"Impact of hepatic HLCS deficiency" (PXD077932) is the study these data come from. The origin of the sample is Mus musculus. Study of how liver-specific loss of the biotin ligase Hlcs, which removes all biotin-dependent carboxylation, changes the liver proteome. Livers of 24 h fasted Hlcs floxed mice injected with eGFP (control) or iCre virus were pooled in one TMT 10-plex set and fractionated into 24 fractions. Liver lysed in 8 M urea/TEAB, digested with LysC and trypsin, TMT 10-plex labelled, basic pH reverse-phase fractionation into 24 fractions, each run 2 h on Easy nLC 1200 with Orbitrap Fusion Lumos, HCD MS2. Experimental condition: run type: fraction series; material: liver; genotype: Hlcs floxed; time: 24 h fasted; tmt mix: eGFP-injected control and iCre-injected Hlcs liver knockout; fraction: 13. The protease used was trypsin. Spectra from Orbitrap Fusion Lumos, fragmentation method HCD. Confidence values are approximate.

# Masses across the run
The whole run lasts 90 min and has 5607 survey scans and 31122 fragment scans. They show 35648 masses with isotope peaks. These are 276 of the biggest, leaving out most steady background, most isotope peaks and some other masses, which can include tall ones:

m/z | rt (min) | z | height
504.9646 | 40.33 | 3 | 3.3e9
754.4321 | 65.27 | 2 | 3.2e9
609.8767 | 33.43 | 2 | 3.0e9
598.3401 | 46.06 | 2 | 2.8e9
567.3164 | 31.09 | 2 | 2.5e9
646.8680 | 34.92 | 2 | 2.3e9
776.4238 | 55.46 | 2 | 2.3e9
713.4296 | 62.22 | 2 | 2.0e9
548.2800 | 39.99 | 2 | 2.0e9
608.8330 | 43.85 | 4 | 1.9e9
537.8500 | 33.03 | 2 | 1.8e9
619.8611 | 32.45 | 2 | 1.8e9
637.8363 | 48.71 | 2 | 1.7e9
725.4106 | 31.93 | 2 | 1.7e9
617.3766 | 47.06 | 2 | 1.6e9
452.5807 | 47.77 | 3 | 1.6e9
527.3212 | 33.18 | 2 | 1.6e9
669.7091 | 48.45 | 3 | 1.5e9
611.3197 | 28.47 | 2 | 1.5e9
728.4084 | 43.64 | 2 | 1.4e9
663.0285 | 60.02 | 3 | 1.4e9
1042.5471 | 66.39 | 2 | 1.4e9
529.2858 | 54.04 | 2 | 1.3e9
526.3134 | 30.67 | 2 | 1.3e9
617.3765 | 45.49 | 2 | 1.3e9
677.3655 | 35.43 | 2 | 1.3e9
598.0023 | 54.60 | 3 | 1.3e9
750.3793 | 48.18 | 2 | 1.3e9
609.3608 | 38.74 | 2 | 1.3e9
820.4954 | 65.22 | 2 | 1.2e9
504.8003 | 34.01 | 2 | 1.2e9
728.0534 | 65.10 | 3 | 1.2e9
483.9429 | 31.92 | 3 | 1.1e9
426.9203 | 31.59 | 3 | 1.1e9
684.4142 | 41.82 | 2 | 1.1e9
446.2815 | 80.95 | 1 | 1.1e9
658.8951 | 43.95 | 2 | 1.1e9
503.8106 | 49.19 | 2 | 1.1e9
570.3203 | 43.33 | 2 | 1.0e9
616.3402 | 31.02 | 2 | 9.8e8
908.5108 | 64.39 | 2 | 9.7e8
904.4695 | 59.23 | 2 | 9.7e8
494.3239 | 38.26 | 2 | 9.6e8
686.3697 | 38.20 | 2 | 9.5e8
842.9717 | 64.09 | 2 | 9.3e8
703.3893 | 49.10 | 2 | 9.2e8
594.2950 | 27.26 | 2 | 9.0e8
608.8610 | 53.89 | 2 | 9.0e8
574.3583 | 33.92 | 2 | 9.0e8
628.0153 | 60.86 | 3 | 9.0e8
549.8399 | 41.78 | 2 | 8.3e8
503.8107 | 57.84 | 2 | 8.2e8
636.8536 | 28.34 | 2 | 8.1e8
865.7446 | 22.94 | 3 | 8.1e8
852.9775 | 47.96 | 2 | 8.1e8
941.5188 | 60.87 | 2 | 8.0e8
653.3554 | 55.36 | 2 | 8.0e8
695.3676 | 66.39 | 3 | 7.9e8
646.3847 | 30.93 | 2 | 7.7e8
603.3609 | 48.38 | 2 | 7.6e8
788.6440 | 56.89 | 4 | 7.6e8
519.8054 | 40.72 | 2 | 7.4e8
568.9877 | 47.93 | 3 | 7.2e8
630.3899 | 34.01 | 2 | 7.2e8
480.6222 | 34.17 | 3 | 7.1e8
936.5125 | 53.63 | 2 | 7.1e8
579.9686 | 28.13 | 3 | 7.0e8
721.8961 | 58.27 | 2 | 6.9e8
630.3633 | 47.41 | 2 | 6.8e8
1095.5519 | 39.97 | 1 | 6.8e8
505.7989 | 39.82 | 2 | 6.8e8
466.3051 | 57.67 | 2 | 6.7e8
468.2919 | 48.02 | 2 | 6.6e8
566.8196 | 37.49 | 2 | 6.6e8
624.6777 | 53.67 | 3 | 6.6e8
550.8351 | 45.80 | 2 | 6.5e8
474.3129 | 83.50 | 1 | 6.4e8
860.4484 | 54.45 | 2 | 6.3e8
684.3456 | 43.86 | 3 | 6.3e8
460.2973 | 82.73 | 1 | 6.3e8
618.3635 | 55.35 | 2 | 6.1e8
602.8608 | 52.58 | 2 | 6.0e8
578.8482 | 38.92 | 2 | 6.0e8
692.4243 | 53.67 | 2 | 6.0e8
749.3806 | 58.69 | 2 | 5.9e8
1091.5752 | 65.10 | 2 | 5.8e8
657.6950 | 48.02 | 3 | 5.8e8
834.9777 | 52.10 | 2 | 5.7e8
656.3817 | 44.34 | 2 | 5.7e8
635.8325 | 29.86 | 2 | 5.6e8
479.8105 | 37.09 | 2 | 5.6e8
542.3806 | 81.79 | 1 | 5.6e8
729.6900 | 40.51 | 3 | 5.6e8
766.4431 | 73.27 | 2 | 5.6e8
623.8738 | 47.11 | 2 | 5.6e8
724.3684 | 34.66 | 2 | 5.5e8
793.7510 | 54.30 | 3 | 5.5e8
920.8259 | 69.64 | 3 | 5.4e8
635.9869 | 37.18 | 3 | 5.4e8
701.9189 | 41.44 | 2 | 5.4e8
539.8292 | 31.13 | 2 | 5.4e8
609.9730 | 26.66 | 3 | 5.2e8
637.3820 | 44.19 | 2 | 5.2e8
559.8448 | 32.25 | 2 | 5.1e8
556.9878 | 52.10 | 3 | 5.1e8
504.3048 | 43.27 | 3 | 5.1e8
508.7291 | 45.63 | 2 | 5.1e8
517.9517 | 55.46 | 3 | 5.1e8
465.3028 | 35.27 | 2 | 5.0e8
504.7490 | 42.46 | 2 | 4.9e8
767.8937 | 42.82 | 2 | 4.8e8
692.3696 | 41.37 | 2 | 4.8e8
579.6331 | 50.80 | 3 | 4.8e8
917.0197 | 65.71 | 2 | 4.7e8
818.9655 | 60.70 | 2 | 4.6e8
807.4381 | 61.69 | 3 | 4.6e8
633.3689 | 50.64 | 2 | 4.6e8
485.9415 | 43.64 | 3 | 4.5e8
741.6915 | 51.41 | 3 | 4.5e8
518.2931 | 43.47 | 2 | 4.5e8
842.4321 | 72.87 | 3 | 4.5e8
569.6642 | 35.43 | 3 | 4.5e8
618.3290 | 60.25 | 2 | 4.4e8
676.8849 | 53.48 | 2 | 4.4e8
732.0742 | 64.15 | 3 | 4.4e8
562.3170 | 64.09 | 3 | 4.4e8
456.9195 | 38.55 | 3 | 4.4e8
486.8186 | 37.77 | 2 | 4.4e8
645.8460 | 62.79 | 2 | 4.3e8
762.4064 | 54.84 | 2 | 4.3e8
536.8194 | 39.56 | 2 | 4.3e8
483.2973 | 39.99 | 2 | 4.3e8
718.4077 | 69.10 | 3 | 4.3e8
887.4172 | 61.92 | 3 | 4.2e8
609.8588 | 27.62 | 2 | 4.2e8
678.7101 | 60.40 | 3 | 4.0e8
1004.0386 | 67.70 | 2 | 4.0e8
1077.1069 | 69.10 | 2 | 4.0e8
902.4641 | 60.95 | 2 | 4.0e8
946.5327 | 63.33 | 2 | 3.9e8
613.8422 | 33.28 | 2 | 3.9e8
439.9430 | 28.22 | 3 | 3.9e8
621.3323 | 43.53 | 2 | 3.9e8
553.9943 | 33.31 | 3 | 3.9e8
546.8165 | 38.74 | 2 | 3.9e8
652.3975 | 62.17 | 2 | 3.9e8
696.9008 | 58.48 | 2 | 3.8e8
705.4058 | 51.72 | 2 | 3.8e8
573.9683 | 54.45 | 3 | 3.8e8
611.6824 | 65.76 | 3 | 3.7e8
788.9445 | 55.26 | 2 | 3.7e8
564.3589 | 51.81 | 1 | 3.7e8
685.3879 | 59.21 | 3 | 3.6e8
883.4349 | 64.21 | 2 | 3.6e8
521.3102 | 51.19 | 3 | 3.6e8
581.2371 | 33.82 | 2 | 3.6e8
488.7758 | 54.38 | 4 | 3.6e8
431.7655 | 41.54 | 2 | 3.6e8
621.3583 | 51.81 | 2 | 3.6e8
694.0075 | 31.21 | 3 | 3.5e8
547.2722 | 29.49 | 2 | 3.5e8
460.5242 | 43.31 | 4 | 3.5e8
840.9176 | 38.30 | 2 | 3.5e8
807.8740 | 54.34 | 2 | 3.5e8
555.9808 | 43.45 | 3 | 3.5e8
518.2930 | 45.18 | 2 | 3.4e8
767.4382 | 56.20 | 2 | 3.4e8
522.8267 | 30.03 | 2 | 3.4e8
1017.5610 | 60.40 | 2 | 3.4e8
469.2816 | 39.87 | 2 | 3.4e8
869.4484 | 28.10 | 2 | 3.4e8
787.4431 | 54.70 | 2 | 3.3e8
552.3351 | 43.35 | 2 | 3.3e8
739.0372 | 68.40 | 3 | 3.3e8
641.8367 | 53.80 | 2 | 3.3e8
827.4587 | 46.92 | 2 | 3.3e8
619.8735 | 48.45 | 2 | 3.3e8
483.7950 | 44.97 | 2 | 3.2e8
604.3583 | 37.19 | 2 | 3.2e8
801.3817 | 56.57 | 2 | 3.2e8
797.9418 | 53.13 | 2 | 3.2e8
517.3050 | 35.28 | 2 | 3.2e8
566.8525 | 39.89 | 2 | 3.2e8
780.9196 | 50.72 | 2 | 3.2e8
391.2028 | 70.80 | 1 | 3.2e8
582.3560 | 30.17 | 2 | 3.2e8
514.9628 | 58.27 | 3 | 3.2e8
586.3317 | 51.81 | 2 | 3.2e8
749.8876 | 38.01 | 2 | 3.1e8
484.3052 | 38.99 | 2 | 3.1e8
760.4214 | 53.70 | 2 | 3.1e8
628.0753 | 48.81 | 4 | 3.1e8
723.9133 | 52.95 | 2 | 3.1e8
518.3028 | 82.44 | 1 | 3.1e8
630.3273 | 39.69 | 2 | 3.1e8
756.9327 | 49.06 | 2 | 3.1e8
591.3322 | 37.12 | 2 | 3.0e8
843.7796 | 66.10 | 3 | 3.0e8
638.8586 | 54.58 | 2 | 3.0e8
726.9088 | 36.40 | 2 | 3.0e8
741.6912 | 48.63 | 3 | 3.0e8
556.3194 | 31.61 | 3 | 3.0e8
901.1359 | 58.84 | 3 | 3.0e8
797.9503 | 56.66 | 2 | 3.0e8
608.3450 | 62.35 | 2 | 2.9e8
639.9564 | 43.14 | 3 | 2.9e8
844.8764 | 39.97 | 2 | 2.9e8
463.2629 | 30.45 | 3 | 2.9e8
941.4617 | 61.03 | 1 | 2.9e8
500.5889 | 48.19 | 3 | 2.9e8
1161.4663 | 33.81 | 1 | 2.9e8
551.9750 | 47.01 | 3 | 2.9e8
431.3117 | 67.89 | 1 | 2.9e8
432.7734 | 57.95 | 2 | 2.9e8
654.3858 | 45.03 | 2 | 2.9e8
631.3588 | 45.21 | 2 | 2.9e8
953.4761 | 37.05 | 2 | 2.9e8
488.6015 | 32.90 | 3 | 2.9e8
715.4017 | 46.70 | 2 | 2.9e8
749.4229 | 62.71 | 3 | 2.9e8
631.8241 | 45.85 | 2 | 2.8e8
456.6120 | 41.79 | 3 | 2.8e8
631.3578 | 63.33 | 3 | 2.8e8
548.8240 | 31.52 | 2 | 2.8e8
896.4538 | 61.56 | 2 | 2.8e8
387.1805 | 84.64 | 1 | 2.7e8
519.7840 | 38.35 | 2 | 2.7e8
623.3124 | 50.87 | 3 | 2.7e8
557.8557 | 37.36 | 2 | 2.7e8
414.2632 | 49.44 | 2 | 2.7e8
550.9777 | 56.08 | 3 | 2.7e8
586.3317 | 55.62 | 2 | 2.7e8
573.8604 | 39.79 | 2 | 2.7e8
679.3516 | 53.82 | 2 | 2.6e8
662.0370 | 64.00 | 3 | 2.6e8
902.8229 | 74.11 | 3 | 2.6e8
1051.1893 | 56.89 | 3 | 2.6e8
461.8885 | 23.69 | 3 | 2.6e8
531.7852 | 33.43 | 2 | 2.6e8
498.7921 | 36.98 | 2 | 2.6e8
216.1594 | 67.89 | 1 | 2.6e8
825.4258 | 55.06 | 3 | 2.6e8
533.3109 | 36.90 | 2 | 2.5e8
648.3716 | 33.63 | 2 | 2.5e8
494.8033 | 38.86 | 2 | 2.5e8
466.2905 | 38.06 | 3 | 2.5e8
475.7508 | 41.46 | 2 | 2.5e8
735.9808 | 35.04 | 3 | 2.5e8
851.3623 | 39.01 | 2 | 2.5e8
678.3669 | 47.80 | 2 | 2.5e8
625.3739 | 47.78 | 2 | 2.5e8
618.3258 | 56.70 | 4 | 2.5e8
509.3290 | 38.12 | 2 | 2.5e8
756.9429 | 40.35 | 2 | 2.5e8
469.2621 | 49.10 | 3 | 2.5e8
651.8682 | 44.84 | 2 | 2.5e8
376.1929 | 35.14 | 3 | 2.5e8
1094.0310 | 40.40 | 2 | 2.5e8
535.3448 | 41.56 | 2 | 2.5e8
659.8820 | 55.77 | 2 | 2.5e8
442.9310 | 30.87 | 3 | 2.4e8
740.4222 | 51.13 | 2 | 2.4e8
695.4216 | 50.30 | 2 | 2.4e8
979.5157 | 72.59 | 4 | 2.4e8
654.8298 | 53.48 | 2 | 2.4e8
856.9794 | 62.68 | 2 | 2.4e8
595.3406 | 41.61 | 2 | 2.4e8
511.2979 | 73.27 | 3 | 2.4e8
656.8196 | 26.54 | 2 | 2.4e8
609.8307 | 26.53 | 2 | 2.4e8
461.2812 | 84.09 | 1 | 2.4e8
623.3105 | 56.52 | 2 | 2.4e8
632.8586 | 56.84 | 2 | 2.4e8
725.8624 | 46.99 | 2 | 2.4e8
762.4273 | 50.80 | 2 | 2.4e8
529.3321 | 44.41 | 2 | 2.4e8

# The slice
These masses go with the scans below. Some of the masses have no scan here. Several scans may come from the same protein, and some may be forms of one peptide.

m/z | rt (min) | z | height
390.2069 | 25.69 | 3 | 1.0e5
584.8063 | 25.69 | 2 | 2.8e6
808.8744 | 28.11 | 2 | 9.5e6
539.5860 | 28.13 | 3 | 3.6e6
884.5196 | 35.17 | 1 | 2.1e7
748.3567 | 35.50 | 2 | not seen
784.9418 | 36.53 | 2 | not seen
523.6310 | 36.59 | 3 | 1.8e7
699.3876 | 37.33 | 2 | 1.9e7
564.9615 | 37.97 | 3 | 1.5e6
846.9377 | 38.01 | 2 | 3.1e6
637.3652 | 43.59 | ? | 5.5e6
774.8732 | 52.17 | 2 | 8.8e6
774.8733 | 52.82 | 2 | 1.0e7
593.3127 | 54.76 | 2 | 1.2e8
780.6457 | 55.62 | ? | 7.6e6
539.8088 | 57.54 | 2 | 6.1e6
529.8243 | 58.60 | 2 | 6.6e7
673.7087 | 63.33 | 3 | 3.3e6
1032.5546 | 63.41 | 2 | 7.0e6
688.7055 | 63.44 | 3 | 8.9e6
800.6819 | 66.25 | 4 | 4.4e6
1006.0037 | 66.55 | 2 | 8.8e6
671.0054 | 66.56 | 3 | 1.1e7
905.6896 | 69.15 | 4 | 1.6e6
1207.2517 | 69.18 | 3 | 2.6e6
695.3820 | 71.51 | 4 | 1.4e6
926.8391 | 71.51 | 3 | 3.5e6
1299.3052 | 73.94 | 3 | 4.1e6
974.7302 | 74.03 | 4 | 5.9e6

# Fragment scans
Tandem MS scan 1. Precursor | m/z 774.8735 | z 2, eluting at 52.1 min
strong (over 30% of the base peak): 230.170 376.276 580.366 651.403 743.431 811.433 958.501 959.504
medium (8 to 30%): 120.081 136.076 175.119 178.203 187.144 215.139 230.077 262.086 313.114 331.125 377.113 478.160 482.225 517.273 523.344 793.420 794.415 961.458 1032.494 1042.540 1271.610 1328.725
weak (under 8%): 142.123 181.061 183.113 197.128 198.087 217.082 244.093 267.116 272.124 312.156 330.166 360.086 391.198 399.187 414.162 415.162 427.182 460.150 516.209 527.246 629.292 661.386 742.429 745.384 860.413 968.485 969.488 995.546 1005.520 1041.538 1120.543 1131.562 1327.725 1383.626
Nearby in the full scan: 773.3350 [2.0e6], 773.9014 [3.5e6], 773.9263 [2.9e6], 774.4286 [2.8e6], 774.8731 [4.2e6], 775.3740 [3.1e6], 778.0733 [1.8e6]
Interpreted peaks:
580.366  y3
376.276  y1
651.403  y4
811.433  y5
230.170  tag ion
958.501  y6
523.344  y2
262.086  internal NM(ox)
377.113  internal DNM(ox)
120.081  immonium F
331.125  internal TDN
230.077  internal DN
187.144  a2
313.114  internal TDN-H2O
478.160  internal TDNM(ox)
215.139  b2
217.082  internal TD
427.182  b4-NH3
527.246  b5-CH4SO
197.128  b2-H2O
312.156  b3-H2O
330.166  b3
1041.538  y7-CH4SO
Interpretation: ITDNM(ox)FC(cam)AGFK(tmt) (99%)

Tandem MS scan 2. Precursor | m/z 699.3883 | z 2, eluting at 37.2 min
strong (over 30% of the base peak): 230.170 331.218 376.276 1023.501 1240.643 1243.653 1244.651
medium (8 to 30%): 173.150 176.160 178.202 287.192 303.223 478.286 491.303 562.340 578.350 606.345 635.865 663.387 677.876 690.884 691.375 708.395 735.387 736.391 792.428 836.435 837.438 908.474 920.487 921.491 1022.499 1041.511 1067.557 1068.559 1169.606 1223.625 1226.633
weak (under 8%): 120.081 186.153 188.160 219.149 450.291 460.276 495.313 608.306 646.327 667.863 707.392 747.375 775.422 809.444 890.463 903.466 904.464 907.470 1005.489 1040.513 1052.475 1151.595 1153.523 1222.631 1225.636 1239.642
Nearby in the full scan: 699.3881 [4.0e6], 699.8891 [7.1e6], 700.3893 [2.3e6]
Interpreted peaks:
230.170  tag ion
376.276  y1
331.218  b1
663.387  y4
606.345  b3
735.387  b4
1022.499  b7
478.286  b2
303.223  a1
562.340  y3
792.428  y5
491.303  y2
836.435  b5
578.350  a3
920.487  y6
1067.557  y7
450.291  a2
707.392  a4
120.081  immonium F
907.470  b6
903.466  y6-NH3
460.276  b2-H2O
Interpretation: (tmt)-TFQETADK(tmt) (99%)

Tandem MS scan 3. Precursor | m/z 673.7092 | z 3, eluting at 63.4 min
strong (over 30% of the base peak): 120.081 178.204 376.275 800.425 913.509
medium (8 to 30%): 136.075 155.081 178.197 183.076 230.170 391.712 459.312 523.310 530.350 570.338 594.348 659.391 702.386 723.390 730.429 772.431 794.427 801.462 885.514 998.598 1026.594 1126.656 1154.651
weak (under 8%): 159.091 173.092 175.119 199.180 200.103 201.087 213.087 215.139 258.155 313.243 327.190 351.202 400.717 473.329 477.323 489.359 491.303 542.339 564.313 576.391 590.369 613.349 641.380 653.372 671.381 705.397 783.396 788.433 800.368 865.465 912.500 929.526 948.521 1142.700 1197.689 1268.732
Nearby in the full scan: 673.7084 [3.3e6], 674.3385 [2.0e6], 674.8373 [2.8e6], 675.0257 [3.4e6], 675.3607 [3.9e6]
Interpreted peaks:
800.425  b8
913.509  b9
376.275  y1
120.081  b2-NH3²⁺
230.170  tag ion
530.350  y3-CH4SO
998.598  a10
1026.594  b10
801.462  y6-CH4SO
459.312  y2-CH4SO
772.431  a8
659.391  y4-CH4SO
885.514  a9
730.429  y5-CH4SO
594.348  y3
794.427  y5
391.712  b8-H2O²⁺
523.310  y2
723.390  y4
1126.656  a11
570.338  b6
183.076  internal AE-H2O
1154.651  b11
653.372  b7-H2O
865.465  y6
327.190  b7-H2O²⁺
173.092  internal AE-CO
929.526  y7-CH4SO
671.381  b7
400.717  b8²⁺
542.339  a6
783.396  b8-NH3
200.103  internal QA
613.349  b12²⁺
201.087  internal AE
Interpretation: RVAGSVTELIQAAEAM(ox)K(tmt) (99%)

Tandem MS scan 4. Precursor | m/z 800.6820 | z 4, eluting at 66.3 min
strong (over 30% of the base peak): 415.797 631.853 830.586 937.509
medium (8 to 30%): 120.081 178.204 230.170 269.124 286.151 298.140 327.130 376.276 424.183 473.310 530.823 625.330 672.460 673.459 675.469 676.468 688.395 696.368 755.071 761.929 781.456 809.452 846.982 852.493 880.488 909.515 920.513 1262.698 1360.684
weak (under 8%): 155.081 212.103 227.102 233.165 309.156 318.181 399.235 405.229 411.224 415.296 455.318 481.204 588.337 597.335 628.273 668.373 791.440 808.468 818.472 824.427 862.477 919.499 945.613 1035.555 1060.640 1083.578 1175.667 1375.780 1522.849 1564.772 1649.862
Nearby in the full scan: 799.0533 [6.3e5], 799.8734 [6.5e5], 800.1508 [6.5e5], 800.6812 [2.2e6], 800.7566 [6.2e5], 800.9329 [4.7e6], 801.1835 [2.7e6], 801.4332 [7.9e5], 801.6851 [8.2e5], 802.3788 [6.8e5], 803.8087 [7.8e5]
Interpreted peaks:
415.797  y3²⁺
937.509  b9
830.586  y3
631.853  y7²⁺
909.515  a9
696.368  b6
880.488  b8
809.452  b7
761.929  y9²⁺
852.493  a8
688.395  y8²⁺
424.183  internal PPND
846.982  y11²⁺
376.276  y1
473.310  y4²⁺
230.170  tag ion
120.081  immonium F
781.456  a7
625.330  b5
327.130  internal PND
1262.698  y7
920.513  y12²⁺
530.823  y5²⁺
1360.684  b13
286.151  b2
298.140  internal PEA
755.071  y16³⁺
269.124  b2-NH3
945.613  y4
919.499  b9-H2O
818.472  y10²⁺
588.337  y6²⁺
399.235  b3
227.102  internal PE
1375.780  y8
1083.578  y15²⁺
309.156  internal PPN
668.373  a6
455.318  internal PK(tmt)
1175.667  y6
318.181  internal FGL
1522.849  y9
405.229  b7²⁺
1564.772  b15
597.335  a5
155.081  internal GP
862.477  b8-H2O
411.224  internal IPEA
1060.640  y5
212.103  internal PN
628.273  internal PPNDFG
791.440  b7-H2O
Interpretation: ERIPEALAGPPNDFGLFLSDDDPK(tmt)K(tmt) (99%)

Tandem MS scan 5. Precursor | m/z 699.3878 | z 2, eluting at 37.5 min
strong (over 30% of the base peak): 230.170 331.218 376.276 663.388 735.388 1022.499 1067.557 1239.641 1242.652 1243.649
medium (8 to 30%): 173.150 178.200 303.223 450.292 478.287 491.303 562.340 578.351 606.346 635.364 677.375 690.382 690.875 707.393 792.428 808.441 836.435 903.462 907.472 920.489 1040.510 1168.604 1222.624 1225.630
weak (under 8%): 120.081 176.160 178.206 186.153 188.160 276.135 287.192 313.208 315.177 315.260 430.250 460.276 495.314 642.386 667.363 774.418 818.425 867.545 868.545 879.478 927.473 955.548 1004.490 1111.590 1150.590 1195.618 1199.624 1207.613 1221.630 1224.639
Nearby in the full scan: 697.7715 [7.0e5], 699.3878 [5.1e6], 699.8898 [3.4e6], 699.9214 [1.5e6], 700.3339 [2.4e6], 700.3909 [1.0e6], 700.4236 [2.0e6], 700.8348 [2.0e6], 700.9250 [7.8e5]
The same precursor as scan 2 and at about the same time. Shared peaks include that scan's b7, y1, y2, y3, y4, y5, y6 and y7.
Interpreted peaks:
230.170  tag ion
376.276  y1
1022.499  b7
331.218  b1
735.388  b4
663.388  y4
1067.557  y7
606.346  b3
836.435  b5
478.287  b2
792.428  y5
562.340  y3
920.489  y6
303.223  a1
491.303  y2
707.393  a4
690.382  p-H2O²⁺
907.472  b6
450.292  a2
578.351  a3
690.875  p-NH3²⁺
903.462  y6-NH3
808.441  a5
774.418  y5-H2O
879.478  a6
818.425  b5-H2O
120.081  immonium F
1004.490  b7-H2O
276.135  internal FQ
460.276  b2-H2O
Interpretation: (tmt)-TFQETADK(tmt) (99%)

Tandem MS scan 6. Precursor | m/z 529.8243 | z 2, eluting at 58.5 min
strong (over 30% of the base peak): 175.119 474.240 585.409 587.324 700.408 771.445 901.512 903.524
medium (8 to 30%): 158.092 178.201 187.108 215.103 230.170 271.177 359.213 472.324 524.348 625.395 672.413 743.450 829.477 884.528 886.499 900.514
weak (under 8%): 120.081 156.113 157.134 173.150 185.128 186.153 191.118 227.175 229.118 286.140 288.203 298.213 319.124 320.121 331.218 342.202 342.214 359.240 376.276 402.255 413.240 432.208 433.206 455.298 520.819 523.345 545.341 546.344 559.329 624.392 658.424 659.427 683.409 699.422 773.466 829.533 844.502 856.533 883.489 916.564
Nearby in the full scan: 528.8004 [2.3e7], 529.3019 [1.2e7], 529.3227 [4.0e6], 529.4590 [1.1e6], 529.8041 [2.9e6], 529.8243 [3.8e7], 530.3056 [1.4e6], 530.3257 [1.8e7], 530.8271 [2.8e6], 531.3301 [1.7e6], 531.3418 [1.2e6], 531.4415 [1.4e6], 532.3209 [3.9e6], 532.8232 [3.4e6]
Interpreted peaks:
771.445  b5
700.408  b4
587.324  b3
474.240  b2
585.409  y5
175.119  y1
230.170  tag ion
271.177  y2-NH3
672.413  a4
158.092  y1-NH3
359.213  b1
884.528  b6
743.450  a5
472.324  y4
331.218  a1
342.214  y3-NH3
559.329  a3
359.240  y3
157.134  internal LA-CO
185.128  internal LA
288.203  y2
520.819  p-H2O²⁺
298.213  internal LLA
413.240  internal DLLA
683.409  y6-NH3
856.533  a6
455.298  y4-NH3
229.118  internal DL
342.202  internal DLL
227.175  internal LL
Interpretation: (tmt)-EDLLALR (90%) or (tmt)-EDILALR (10%)
The I/L forms fit the peaks equally well.

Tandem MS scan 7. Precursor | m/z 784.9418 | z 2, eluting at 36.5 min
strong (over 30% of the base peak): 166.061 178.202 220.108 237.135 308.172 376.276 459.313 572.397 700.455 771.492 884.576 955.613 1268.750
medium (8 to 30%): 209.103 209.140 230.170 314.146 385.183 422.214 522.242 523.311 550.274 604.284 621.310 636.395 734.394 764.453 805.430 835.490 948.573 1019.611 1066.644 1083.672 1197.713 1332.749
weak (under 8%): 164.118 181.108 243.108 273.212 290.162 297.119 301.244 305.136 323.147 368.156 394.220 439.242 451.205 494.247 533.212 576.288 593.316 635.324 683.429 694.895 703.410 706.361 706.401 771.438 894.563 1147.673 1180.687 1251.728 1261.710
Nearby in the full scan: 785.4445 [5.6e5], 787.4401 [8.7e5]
Interpreted peaks:
237.135  b2
771.492  y5-CH4SO
884.576  y6-CH4SO
1268.750  y10-CH4SO
308.172  b3
376.276  y1
955.613  y7-CH4SO
572.397  y3-CH4SO
459.313  y2-CH4SO
700.455  y4-CH4SO
230.170  tag ion
621.310  b6
1197.713  y9-CH4SO
835.490  y5
209.140  a2
1083.672  y8-CH4SO
550.274  b5
422.214  b4
385.183  internal ANQA
734.394  b7
604.284  b6-NH3
948.573  y6
764.453  y4
523.311  y2
314.146  internal ANQ
1019.611  y7
636.395  y3
805.430  b8
1332.749  y10
1261.710  y9
290.162  b3-H2O
593.316  a6
1147.673  y8
323.147  internal HAN
451.205  internal HANQ
706.401  a7
394.220  a4
Interpretation: VHANQAIAQLM(ox)K(tmt) (99%)

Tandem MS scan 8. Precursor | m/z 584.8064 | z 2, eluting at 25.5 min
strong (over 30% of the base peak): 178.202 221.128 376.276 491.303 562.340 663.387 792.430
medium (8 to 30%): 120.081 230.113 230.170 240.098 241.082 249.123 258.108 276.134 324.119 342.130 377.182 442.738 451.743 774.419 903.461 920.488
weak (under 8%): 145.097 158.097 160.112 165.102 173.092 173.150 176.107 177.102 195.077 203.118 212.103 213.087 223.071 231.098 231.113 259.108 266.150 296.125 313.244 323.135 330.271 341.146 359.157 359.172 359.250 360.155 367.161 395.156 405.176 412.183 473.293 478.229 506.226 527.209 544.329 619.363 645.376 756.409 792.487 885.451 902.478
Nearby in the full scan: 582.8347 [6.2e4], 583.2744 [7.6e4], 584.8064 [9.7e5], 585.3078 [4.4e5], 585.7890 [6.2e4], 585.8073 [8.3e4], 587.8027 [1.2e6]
Against scan 5, the neutral mass is about 229.16 Da lighter. The peaks in common include that scan's y1, y2, y3, y4, y5 and y6. Moved by the same mass: scan 5's b2 to 249.123, b3 to 377.182, b4 to 506.226.
Interpreted peaks:
221.128  a2
376.276  y1
663.387  y4
491.303  y2
562.340  y3
792.430  y5
230.170  tag ion
903.461  y6-NH3
774.419  y5-H2O
451.743  y6-H2O²⁺
120.081  immonium F
920.488  y6
258.108  internal QE
249.123  b2
276.134  internal FQ
230.113  internal QE-CO
377.182  b3
240.098  internal QE-H2O
902.478  y6-H2O
341.146  internal QET-H2O
213.087  internal ET-H2O
645.376  y4-H2O
359.157  internal QET
145.097  internal TA-CO
506.226  b4
231.113  b2-H2O
544.329  y3-H2O
473.293  y2-H2O
359.172  b3-H2O
173.092  internal TA
231.098  internal ET
359.250  y1-NH3
405.176  internal FQE
478.229  a4
360.155  b3-NH3
Interpretation: TFQETADK(tmt) (99%)

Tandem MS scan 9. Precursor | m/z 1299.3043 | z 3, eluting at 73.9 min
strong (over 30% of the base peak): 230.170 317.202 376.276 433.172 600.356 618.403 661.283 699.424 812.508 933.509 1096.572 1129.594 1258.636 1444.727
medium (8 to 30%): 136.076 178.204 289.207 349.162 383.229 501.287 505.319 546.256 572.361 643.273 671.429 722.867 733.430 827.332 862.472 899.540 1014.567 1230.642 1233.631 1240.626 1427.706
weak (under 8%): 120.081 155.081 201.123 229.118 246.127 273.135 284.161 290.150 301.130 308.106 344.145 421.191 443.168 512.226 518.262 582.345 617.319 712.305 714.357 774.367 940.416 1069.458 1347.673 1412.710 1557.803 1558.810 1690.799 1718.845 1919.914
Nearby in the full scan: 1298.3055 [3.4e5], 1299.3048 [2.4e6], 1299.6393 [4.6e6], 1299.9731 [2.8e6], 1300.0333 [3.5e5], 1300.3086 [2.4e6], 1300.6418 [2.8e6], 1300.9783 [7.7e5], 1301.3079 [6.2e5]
Interpreted peaks:
1258.636  b10
699.424  b5
1444.727  y10
933.509  y6
812.508  b6
661.283  internal PGYDLD
600.356  b4
1129.594  b9
1096.572  y7
618.403  y3
230.170  tag ion
433.172  internal PGYD
317.202  b1
376.276  y1
572.361  a4
733.430  y4
1014.567  b8
862.472  y5
505.319  y2
1233.631  y8
501.287  b3
1230.642  a10
899.540  b7
1427.706  y10-NH3
722.867  y10²⁺
349.162  internal PNH
289.207  a1
671.429  a5
546.256  internal PGYDL
136.076  immonium Y
1240.626  b10-H2O
383.229  internal PSVV
1347.673  y9
284.161  internal PSV
301.130  internal HY
201.123  internal IS
512.226  internal PNHY
1690.799  b14
617.319  y8²⁺
1412.710  b12
714.357  y10-NH3²⁺
344.145  internal DLD
120.081  immonium F
273.135  internal HY-CO
155.081  internal PG
1558.810  y11 M+1
229.118  internal DL
421.191  internal LFC(cam)
582.345  b4-H2O
712.305  internal PNHYAE
1557.803  y11
308.106  internal FC(cam)
Interpretation: (tmt)-SPSVVISDDEPGYDLDLFC(cam)IPNHYAEDLEK(tmt) (99%)

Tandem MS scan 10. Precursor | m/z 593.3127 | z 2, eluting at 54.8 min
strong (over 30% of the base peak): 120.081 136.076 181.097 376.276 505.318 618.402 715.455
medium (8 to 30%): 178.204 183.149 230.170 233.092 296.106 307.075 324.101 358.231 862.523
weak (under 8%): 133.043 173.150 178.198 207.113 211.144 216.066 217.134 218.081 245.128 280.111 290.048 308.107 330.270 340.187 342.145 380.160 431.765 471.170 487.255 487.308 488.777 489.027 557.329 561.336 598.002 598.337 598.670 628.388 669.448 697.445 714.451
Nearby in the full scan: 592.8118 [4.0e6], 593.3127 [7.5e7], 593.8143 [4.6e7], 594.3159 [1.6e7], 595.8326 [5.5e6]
Interpreted peaks:
715.455  y4
505.318  y2
136.076  immonium Y
120.081  immonium F
618.402  y3
376.276  y1
324.101  b2
862.523  y5
183.149  internal PI-CO
230.170  tag ion
358.231  y4²⁺
296.106  a2
280.111  internal C(cam)F-CO
211.144  internal PI
487.308  y2-H2O
217.134  internal FP-CO
245.128  internal FP
697.445  y4-H2O
340.187  internal PIE
133.043  immonium C(cam)
471.170  b3
487.255  internal FPIE
431.765  y5²⁺
308.107  internal C(cam)F
Interpretation: YC(cam)FPIEK(tmt) (98%)

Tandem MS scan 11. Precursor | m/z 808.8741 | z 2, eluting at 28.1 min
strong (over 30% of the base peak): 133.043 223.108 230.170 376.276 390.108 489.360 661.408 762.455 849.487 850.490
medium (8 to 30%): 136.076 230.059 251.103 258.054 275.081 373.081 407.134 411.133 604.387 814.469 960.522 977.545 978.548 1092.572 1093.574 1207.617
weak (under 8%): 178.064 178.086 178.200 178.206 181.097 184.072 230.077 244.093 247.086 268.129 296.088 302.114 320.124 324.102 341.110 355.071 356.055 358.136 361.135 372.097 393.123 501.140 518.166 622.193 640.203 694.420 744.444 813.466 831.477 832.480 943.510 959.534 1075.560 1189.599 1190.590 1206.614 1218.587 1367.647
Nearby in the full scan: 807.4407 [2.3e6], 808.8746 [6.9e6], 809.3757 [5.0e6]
Interpreted peaks:
489.360  y2
376.276  y1
850.490  y6 M+1
661.408  y4
223.108  a2
849.487  y6
133.043  immonium C(cam)
762.455  y5
390.108  internal C(cam)ND
230.170  tag ion
275.081  internal C(cam)N
960.522  y7-NH3
604.387  y3
136.076  immonium Y
251.103  b2
977.545  y7
411.133  b3
1092.572  y8
1206.614  y9
324.102  internal YC(cam)
832.480  y6-H2O M+1
230.077  internal ND
831.477  y6-H2O
358.136  internal NDQ
959.534  y7-H2O
518.166  internal C(cam)NDQ
244.093  internal DQ
640.203  b5
1189.599  y9-NH3
744.444  y5-H2O
247.086  internal C(cam)N-CO
393.123  b3-H2O
622.193  b5-H2O
361.135  internal STGD
Interpretation: SYC(cam)NDQSTGDIK(tmt) (99%)

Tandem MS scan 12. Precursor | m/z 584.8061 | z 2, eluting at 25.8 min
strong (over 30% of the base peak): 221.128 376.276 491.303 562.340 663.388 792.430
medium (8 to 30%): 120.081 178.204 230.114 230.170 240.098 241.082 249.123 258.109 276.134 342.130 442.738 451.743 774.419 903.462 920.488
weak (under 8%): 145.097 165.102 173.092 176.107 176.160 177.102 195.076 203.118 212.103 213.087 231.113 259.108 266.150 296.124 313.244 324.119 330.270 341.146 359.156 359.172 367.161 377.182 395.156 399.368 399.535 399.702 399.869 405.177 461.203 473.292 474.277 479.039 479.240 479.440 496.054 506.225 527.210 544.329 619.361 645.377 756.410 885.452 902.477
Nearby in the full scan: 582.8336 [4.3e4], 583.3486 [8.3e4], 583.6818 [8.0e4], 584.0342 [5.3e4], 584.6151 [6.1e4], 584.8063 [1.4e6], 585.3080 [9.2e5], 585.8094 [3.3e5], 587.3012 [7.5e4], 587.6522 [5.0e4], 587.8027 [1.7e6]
Same precursor as scan 8 and at about the same time. The peaks in common include scan 8's b3, b4, y1, y2, y3, y4, y5 and y6.
Interpreted peaks:
663.388  y4
221.128  a2
376.276  y1
562.340  y3
491.303  y2
792.430  y5
903.462  y6-NH3
230.170  tag ion
451.743  y6-H2O²⁺
920.488  y6
774.419  y5-H2O
249.123  b2
120.081  immonium F
258.109  internal QE
240.098  internal QE-H2O
276.134  internal FQ
230.114  internal QE-CO
902.477  y6-H2O
341.146  internal QET-H2O
377.182  b3
645.377  y4-H2O
145.097  internal TA-CO
506.225  b4
173.092  internal TA
359.156  internal QET
359.172  b3-H2O
473.292  y2-H2O
405.177  internal FQE
231.113  b2-H2O
544.329  y3-H2O
474.277  y2-NH3
Interpretation: TFQETADK(tmt) (99%)

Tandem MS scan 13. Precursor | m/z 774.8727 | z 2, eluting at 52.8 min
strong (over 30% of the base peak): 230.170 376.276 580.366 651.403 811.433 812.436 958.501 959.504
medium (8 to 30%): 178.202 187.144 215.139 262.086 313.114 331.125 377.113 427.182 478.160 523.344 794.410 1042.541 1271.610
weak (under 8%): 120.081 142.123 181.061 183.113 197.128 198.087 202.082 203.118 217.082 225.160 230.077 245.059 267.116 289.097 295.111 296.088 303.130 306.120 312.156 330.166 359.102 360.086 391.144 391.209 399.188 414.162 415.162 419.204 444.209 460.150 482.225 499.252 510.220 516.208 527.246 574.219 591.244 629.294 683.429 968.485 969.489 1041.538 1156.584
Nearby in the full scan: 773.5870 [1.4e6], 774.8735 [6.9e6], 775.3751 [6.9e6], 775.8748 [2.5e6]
The same precursor as scan 1. Shared peaks include scan 1's b2, b3, y1, y2, y3, y4, y5 and y6.
Interpreted peaks:
580.366  y3
651.403  y4
812.436  y5 M+1
376.276  y1
811.433  y5
230.170  tag ion
958.501  y6
523.344  y2
377.113  internal DNM(ox)
262.086  internal NM(ox)
331.125  internal TDN
478.160  internal TDNM(ox)
187.144  a2
215.139  b2
313.114  internal TDN-H2O
427.182  b4-NH3
794.410  y5-NH3
230.077  internal DN
444.209  b4
267.116  internal M(ox)F-CO
120.081  immonium F
527.246  b5-CH4SO
1041.538  y7-CH4SO
312.156  b3-H2O
330.166  b3
217.082  internal TD
289.097  internal C(cam)AG
591.244  b5
197.128  b2-H2O
202.082  internal DN-CO
295.111  internal M(ox)F
574.219  b5-NH3
Interpretation: ITDNM(ox)FC(cam)AGFK(tmt) (99%)

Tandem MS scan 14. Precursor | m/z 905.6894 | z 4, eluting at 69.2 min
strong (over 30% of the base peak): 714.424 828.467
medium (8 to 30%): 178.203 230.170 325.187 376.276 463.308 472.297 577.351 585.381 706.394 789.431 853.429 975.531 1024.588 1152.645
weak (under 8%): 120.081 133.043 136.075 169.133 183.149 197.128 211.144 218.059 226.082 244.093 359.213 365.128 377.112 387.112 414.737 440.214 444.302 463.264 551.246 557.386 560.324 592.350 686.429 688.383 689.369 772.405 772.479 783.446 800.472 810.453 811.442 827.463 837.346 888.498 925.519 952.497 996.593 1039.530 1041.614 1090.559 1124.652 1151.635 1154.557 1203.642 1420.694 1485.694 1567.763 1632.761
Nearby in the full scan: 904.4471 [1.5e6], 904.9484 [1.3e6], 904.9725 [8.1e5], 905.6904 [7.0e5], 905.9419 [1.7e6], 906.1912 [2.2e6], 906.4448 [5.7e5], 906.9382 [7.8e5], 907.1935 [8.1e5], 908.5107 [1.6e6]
Interpreted peaks:
828.467  b5
714.424  b4
585.381  b3
789.431  y5-CH4SO
577.351  y3
1152.645  b8
706.394  y4
376.276  y1
472.297  b2
1024.588  b7
463.308  y2
853.429  y5
230.170  tag ion
975.531  y7-CH4SO
325.187  internal PVQ
169.133  internal PV-CO
925.519  b6
800.472  a5
1090.559  y8-CH4SO
359.213  b1
440.214  internal ENPV
1420.694  y11-CH4SO
1154.557  y8
811.442  b5-NH3
183.149  internal PI-CO
1039.530  y7
686.429  a4
888.498  y6-CH4SO
1567.763  y12-CH4SO
197.128  internal PV
1203.642  y9-CH4SO
688.383  y4-H2O
136.075  immonium Y
996.593  a7
1124.652  a8
120.081  immonium F
444.302  a2
557.386  a3
226.082  internal EN-H2O
211.144  internal PI
218.059  internal GC(cam)
689.369  y4-NH3
377.112  internal NDM(ox)
244.093  internal EN
365.128  internal FGC(cam)
133.043  immonium C(cam)
810.453  b5-H2O
952.497  y6
560.324  y3-NH3
Interpretation: (tmt)-ELLENPVQPINDM(ox)SYFGC(cam)LDSVM(ox)ENSK(tmt) (99%)

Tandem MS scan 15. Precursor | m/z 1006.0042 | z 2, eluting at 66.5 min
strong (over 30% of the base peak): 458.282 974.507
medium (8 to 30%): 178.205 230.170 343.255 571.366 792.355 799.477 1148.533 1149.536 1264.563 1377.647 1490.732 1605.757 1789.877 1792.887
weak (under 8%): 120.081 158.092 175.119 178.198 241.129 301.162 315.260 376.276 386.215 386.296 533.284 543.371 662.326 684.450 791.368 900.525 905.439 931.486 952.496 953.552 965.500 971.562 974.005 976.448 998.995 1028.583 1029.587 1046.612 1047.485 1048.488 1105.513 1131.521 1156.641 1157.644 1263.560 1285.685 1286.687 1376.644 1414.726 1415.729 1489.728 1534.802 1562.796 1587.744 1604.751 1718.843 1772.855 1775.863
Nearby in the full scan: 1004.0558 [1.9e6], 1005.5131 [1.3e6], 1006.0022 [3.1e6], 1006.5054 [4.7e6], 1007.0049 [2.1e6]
Interpreted peaks:
458.282  b2
1149.536  y11-CH4SO M+1
799.477  b5
230.170  tag ion
1148.533  y11-CH4SO
571.366  b3
343.255  b1
684.450  b4
315.260  a1
900.525  b6
1263.560  y12-CH4SO
175.119  y1
533.284  y5-CH4SO
971.562  b7
1376.644  y13-CH4SO
662.326  y6-CH4SO
1157.644  b9 M+1
976.448  y9-CH4SO
1489.728  y14-CH4SO
1029.587  b8 M+1
1047.485  y10-CH4SO
1156.641  b9
543.371  a3
1028.583  b8
1414.726  b11
1285.685  b10
974.005  p-CH4SO²⁺
120.081  immonium F
386.215  y4-CH4SO
1604.751  y15-CH4SO
953.552  b7-H2O
158.092  y1-NH3
791.368  y7-CH4SO
Interpretation: (tmt)-LDILDTAGQEEFGAM(ox)R (99%)

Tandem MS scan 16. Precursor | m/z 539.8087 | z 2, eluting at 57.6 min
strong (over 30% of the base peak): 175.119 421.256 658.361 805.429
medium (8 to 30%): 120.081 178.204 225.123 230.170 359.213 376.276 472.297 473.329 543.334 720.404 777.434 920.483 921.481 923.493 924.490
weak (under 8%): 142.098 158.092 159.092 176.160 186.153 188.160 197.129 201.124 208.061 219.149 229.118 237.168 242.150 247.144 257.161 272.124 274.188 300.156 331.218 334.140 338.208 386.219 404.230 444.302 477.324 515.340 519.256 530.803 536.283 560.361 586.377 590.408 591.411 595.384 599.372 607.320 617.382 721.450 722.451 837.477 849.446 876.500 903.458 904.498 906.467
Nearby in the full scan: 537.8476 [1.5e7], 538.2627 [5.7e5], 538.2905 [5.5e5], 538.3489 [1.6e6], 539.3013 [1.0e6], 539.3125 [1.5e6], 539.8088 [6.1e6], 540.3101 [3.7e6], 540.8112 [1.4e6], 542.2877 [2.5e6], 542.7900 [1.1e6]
Interpreted peaks:
658.361  b4
421.256  y3
175.119  y1
805.429  b5
230.170  tag ion
720.404  y6
359.213  b1
120.081  immonium F
472.297  b2
543.334  b3
777.434  a5
257.161  y2-NH3
331.218  a1
158.092  y1-NH3
607.320  y5
219.149  internal FV-CO
904.498  b6
444.302  a2
404.230  y3-NH3
274.188  y2
536.283  y4
300.156  internal LAD
519.256  y4-NH3
876.500  a6
334.140  internal ADF
515.340  a3
247.144  internal FV
530.803  p-H2O²⁺
Interpretation: (tmt)-ELADFVR (99%)

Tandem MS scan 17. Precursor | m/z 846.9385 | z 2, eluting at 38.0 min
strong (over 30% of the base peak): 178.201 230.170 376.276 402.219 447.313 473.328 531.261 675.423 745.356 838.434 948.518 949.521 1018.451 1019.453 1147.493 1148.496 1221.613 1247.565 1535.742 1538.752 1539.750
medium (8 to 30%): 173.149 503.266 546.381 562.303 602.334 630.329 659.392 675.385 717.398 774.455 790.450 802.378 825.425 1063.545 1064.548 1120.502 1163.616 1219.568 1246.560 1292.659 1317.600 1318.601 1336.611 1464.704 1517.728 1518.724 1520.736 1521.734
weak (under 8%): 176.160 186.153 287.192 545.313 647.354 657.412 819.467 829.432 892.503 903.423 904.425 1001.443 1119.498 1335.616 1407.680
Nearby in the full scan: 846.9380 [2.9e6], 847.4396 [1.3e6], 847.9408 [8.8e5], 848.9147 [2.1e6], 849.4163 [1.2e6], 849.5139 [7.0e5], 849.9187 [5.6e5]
Interpreted peaks:
230.170  tag ion
745.356  b5
376.276  y1
402.219  b2
1018.451  b8
531.261  b3
447.313  y2
948.518  y7
675.423  y4
1147.493  b9
630.329  b4
546.381  y3
503.266  a3
1063.545  y8
1246.560  b10
602.334  a4
790.450  y5
1317.600  b11
802.378  b6
287.192  b1
904.425  b7 M+1
1119.498  a9
903.423  b7
657.412  y4-H2O
Interpretation: (tmt)-GDEVDGTDEVAK(tmt) (99%)

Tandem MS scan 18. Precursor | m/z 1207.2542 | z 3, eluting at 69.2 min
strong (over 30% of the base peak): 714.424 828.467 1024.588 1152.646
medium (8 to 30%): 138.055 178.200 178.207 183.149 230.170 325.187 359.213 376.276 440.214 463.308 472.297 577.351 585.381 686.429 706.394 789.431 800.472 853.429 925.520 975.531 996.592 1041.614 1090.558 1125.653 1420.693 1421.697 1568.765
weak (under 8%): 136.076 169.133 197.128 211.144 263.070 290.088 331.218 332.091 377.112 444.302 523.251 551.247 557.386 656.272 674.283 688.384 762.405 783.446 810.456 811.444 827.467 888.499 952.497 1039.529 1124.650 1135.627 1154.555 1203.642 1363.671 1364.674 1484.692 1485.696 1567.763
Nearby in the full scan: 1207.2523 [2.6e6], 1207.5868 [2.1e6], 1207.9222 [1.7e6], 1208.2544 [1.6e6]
Same neutral mass as scan 14, in a different charge state and at about the same time. The peaks in common include scan 14's y1, y2, y3, y4, y5, y6, y7 and y8.
Interpreted peaks:
828.467  b5
714.424  b4
1152.646  b8
1024.588  b7
585.381  b3
472.297  b2
789.431  y5-CH4SO
975.531  y7-CH4SO
577.351  y3
463.308  y2
230.170  tag ion
1090.558  y8-CH4SO
359.213  b1
376.276  y1
925.520  b6
706.394  y4
1421.697  y11-CH4SO M+1
1420.693  y11-CH4SO
800.472  a5
853.429  y5
325.187  internal PVQ
183.149  internal PI-CO
1568.765  y12-CH4SO M+1
996.592  a7
686.429  a4
440.214  internal ENPV
1125.653  a8 M+1
1203.642  y9-CH4SO
1124.650  a8
444.302  a2
557.386  a3
1154.555  y8
1039.529  y7
888.499  y6-CH4SO
1485.696  y11 M+1
1484.692  y11
811.444  b5-NH3
1135.627  b8-NH3
1567.763  y12-CH4SO
1364.674  y10-CH4SO M+1
1363.671  y10-CH4SO
197.128  internal PV
377.112  internal NDM(ox)
169.133  internal PV-CO
331.218  a1
688.384  y4-H2O
952.497  y6
674.283  internal PINDM(ox)S
810.456  b5-H2O
136.076  immonium Y
211.144  internal PI
263.070  internal DM(ox)
Interpretation: (tmt)-ELLENPVQPINDM(ox)SYFGC(cam)LDSVM(ox)ENSK(tmt) (99%)

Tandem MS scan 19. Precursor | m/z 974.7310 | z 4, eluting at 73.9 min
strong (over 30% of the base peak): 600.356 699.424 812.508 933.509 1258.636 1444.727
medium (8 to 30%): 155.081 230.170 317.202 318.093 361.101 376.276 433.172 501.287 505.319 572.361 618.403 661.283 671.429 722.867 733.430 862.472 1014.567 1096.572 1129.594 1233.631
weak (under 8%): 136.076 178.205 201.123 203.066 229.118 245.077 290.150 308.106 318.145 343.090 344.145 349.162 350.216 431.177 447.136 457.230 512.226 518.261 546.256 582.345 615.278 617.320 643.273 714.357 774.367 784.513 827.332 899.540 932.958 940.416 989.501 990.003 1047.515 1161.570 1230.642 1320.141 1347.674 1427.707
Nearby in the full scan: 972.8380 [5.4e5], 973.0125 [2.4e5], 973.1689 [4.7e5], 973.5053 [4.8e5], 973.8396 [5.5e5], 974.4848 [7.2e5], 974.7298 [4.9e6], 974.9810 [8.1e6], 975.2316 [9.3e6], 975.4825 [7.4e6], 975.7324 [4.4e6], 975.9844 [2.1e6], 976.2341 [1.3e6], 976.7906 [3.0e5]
Same neutral mass as scan 9, in a different charge state and at about the same time. Shared peaks include scan 9's y5, y6, y7, y8, y8²⁺, y9, y10 and y10²⁺.
Interpreted peaks:
699.424  b5
600.356  b4
1444.727  y10
812.508  b6
1258.636  b10
933.509  y6
433.172  internal PGYD
1096.572  y7
618.403  y3
1129.594  b9
661.283  internal PGYDLD
572.361  a4
376.276  y1
317.202  b1
733.430  y4
862.472  y5
722.867  y10²⁺
501.287  b3
230.170  tag ion
505.319  y2
1233.631  y8
318.093  internal SDD
1014.567  b8
155.081  internal PG
671.429  a5
1230.642  a10
136.076  immonium Y
546.256  internal PGYDL
899.540  b7
990.003  y14²⁺ M+1
245.077  internal DE
1427.707  y10-NH3
349.162  internal PNH
344.145  internal DLD
582.345  b4-H2O
318.145  internal PGY
203.066  internal SD
617.320  y8²⁺
201.123  internal IS
431.177  internal ISDD
932.958  y13²⁺
229.118  internal DL
989.501  y14²⁺
1347.674  y9
308.106  internal FC(cam)
447.136  internal SDDE
714.357  y10-NH3²⁺
512.226  internal PNHY
457.230  internal DLDL
784.513  a6
Interpretation: (tmt)-SPSVVISDDEPGYDLDLFC(cam)IPNHYAEDLEK(tmt) (99%)

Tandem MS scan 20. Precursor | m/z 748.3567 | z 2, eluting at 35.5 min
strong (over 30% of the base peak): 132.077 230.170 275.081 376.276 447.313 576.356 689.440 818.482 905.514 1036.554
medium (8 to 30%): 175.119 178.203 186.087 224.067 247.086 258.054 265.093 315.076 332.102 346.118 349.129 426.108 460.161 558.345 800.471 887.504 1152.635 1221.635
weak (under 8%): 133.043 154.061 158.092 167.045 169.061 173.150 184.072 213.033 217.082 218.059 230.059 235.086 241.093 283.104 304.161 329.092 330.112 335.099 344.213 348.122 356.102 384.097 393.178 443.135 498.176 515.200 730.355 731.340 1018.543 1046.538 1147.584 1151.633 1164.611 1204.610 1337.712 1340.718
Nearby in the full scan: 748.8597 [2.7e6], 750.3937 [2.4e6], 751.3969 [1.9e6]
Interpreted peaks:
905.514  y6
576.356  y3
447.313  y2
689.440  y4
275.081  b2
376.276  y1
1036.554  y7
230.170  tag ion
818.482  y5
1221.635  y9
346.118  internal C(cam)GQ
332.102  b3
460.161  b4
558.345  y3-H2O
315.076  b3-NH3
258.054  b2-NH3
800.471  y5-H2O
887.504  y6-H2O
247.086  a2
186.087  internal GQ
443.135  b4-NH3
1164.611  y8
1018.543  y7-H2O
330.112  internal MSE-H2O
133.043  immonium C(cam)
1147.584  y8-NH3
158.092  internal GQ-CO
348.122  internal MSE
218.059  internal C(cam)G
217.082  internal SE
1204.610  y9-NH3
Interpretation: NC(cam)GQMSEIEAK(tmt) (99%)

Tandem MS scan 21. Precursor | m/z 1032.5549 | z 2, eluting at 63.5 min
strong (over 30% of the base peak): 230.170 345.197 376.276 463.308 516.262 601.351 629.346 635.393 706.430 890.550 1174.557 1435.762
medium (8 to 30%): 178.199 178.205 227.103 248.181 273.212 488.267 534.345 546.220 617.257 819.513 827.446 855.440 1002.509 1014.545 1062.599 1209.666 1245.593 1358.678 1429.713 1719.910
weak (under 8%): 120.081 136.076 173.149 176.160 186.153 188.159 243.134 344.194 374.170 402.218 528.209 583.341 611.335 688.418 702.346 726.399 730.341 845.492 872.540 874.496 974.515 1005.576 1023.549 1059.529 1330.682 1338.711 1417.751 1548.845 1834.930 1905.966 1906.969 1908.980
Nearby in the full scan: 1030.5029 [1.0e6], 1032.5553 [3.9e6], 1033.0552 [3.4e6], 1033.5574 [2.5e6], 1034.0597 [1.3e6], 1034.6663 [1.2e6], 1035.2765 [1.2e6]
Interpreted peaks:
345.197  b1
601.351  a4
230.170  tag ion
516.262  b3
629.346  b4
1435.762  y12
706.430  y5
890.550  y7
1174.557  b9
635.393  y4
463.308  y2
376.276  y1
534.345  y3
855.440  b6
1245.593  b10
1719.910  y15
1062.599  y9
1209.666  y10
819.513  y6
488.267  a3
546.220  internal PEFGD
1358.678  b11
1002.509  b7
617.257  internal PEFGDA
227.103  internal PE
827.446  a6
1429.713  b12
402.218  b2
1023.549  p-H2O²⁺
974.515  a7
1417.751  y12-H2O
1005.576  y8
1338.711  y11
1548.845  y13
1330.682  a11
1059.529  b8
726.399  b5
374.170  internal PEF
611.335  b4-H2O
120.081  immonium F
688.418  y5-H2O
872.540  y7-H2O
Interpretation: (tmt)-N(deam)GNLPEFGDAIATASK(tmt) (99%)

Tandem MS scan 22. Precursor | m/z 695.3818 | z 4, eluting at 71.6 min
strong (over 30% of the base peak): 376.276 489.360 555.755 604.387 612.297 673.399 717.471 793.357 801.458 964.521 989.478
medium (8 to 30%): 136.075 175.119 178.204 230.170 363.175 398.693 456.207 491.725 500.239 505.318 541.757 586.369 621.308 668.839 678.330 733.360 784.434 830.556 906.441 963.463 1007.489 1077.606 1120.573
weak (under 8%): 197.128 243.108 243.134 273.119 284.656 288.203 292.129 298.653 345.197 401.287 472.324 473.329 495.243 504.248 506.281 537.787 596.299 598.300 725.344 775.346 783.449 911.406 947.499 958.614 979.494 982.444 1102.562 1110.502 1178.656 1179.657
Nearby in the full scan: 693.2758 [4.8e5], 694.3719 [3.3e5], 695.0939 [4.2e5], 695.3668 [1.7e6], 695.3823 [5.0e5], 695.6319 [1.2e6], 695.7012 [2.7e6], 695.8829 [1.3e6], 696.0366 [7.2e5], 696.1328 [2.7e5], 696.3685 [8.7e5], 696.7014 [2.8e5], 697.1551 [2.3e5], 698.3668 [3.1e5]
Interpreted peaks:
555.755  b9²⁺
612.297  b10²⁺
604.387  y3
717.471  y4
489.360  y2
376.276  y1
456.207  b7²⁺
491.725  b8²⁺
733.360  b12²⁺
830.556  y5
230.170  tag ion
668.839  b11²⁺
363.175  b5²⁺
398.693  b6²⁺
982.444  b8
1110.502  b9
911.406  b7
596.299  b4
725.344  b5
345.197  b1
243.108  internal NQ
298.653  b4²⁺
243.134  internal LE
958.614  y6
Interpretation: (tmt)-N(deam)GGHEADAQILELNQQLLDLK(tmt) (99%)

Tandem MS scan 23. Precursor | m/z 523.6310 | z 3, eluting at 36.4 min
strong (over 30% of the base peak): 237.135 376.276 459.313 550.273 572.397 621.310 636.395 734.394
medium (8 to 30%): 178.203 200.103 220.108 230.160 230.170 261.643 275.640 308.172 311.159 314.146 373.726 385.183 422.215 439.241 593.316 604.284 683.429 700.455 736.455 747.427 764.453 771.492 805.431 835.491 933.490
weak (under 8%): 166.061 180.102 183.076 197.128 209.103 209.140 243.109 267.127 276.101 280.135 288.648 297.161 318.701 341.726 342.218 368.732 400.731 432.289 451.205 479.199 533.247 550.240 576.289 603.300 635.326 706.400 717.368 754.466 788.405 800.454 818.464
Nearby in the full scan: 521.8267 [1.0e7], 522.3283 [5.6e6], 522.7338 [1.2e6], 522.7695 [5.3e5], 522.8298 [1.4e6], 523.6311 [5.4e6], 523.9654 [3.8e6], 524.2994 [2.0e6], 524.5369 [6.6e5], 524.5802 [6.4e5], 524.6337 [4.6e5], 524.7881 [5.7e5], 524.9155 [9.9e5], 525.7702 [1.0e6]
Same neutral mass as scan 7, at another charge and at about the same time. The peaks in common include that scan's b5, b6, b7, b8, y1, y3, y4 and y5.
Interpreted peaks:
621.310  b6
459.313  y2-CH4SO
376.276  y1
572.397  y3-CH4SO
550.273  b5
734.394  b7
636.395  y3
237.135  b2
771.492  y5-CH4SO
230.170  tag ion
700.455  y4-CH4SO
275.640  b5²⁺
308.172  b3
604.284  b6-NH3
422.215  b4
805.431  b8
200.103  internal QA
593.316  a6
311.159  b6²⁺
747.427  y4-NH3
933.490  b9
314.146  internal ANQ
385.183  internal ANQA
764.453  y4
835.491  y5
706.400  a7
451.205  internal HANQ
717.368  b7-NH3
533.247  b5-NH3
318.701  y3²⁺
243.109  internal NQ
603.300  b6-H2O
209.103  internal HA
267.127  b5-NH3²⁺
788.405  b8-NH3
818.464  y5-NH3
209.140  a2
Interpretation: VHANQAIAQLM(ox)K(tmt) (99%)

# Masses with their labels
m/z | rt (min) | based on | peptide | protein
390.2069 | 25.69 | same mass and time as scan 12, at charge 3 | TFQETADK(tmt) | Baat
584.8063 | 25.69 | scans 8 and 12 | TFQETADK(tmt) | Baat
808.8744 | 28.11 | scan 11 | SYC(cam)NDQSTGDIK(tmt) | Hprt1
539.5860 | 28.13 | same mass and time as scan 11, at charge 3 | SYC(cam)NDQSTGDIK(tmt) | Hprt1
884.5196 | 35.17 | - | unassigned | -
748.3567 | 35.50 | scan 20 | NC(cam)GQMSEIEAK(tmt) | Tln1
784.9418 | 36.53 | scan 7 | VHANQAIAQLM(ox)K(tmt) | Baat
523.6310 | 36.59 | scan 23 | VHANQAIAQLM(ox)K(tmt) | Baat
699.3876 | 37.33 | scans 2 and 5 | (tmt)-TFQETADK(tmt) | Baat
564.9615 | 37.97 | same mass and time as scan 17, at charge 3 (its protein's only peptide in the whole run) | (tmt)-GDEVDGTDEVAK(tmt) | Parp1 (rests on one peptide)
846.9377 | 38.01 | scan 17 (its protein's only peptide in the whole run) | (tmt)-GDEVDGTDEVAK(tmt) | Parp1 (rests on one peptide)
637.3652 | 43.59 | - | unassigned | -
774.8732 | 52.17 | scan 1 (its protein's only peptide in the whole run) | ITDNM(ox)FC(cam)AGFK(tmt) | F2 (rests on one peptide)
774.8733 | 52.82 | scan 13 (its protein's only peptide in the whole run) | ITDNM(ox)FC(cam)AGFK(tmt) | F2 (rests on one peptide)
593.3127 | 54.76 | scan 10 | YC(cam)FPIEK(tmt) | Baat
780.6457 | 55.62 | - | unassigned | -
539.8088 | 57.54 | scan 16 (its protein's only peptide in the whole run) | (tmt)-ELADFVR | Fcho2 (rests on one peptide)
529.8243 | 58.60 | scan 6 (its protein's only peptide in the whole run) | (tmt)-EDLLALR | Asgr1 (or a close relative) (rests on one peptide)
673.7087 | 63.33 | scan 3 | RVAGSVTELIQAAEAM(ox)K(tmt) | Tln1
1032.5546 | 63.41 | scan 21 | (tmt)-N(deam)GNLPEFGDAIATASK(tmt) | Tln1
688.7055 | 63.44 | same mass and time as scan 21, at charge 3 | (tmt)-N(deam)GNLPEFGDAIATASK(tmt) | Tln1
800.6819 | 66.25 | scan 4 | ERIPEALAGPPNDFGLFLSDDDPK(tmt)K(tmt) | Tln1
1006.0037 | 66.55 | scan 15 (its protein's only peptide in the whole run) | (tmt)-LDILDTAGQEEFGAM(ox)R | Rras2 (or a close relative) (rests on one peptide)
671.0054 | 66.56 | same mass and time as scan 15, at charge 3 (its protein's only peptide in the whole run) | (tmt)-LDILDTAGQEEFGAM(ox)R | Rras2 (or a close relative) (rests on one peptide)
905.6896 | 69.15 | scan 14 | (tmt)-ELLENPVQPINDM(ox)SYFGC(cam)LDSVM(ox)ENSK(tmt) | Tln1
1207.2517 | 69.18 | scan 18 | (tmt)-ELLENPVQPINDM(ox)SYFGC(cam)LDSVM(ox)ENSK(tmt) | Tln1
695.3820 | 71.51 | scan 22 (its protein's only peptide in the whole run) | (tmt)-N(deam)GGHEADAQILELNQQLLDLK(tmt) | Mapre3 (rests on one peptide)
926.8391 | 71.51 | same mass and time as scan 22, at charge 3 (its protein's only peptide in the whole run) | (tmt)-N(deam)GGHEADAQILELNQQLLDLK(tmt) | Mapre3 (rests on one peptide)
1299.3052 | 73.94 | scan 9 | (tmt)-SPSVVISDDEPGYDLDLFC(cam)IPNHYAEDLEK(tmt) | Hprt1
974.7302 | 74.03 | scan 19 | (tmt)-SPSVVISDDEPGYDLDLFC(cam)IPNHYAEDLEK(tmt) | Hprt1

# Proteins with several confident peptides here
- Scans 2, 5, 7, 8, 10, 12 and 23: 3 peptides of Bile acid-CoA:amino acid N-acyltransferase (Baat, Q91X34). These scans cover residues 298-305, 309-315 and 335-346 of its 420 residues.
- Scans 3, 4, 14, 18, 20 and 21: 5 peptides of Talin-1 (Tln1, P26039). These scans cover residues 34-58, 285-295, 1375-1401, 1416-1431 and 2275-2291 of its 2541 residues.
- Scans 9, 11 and 19: 2 peptides of Hypoxanthine-guanine phosphoribosyltransferase (Hprt1, P00493). These scans cover residues 5-34 and 104-115 of its 218 residues.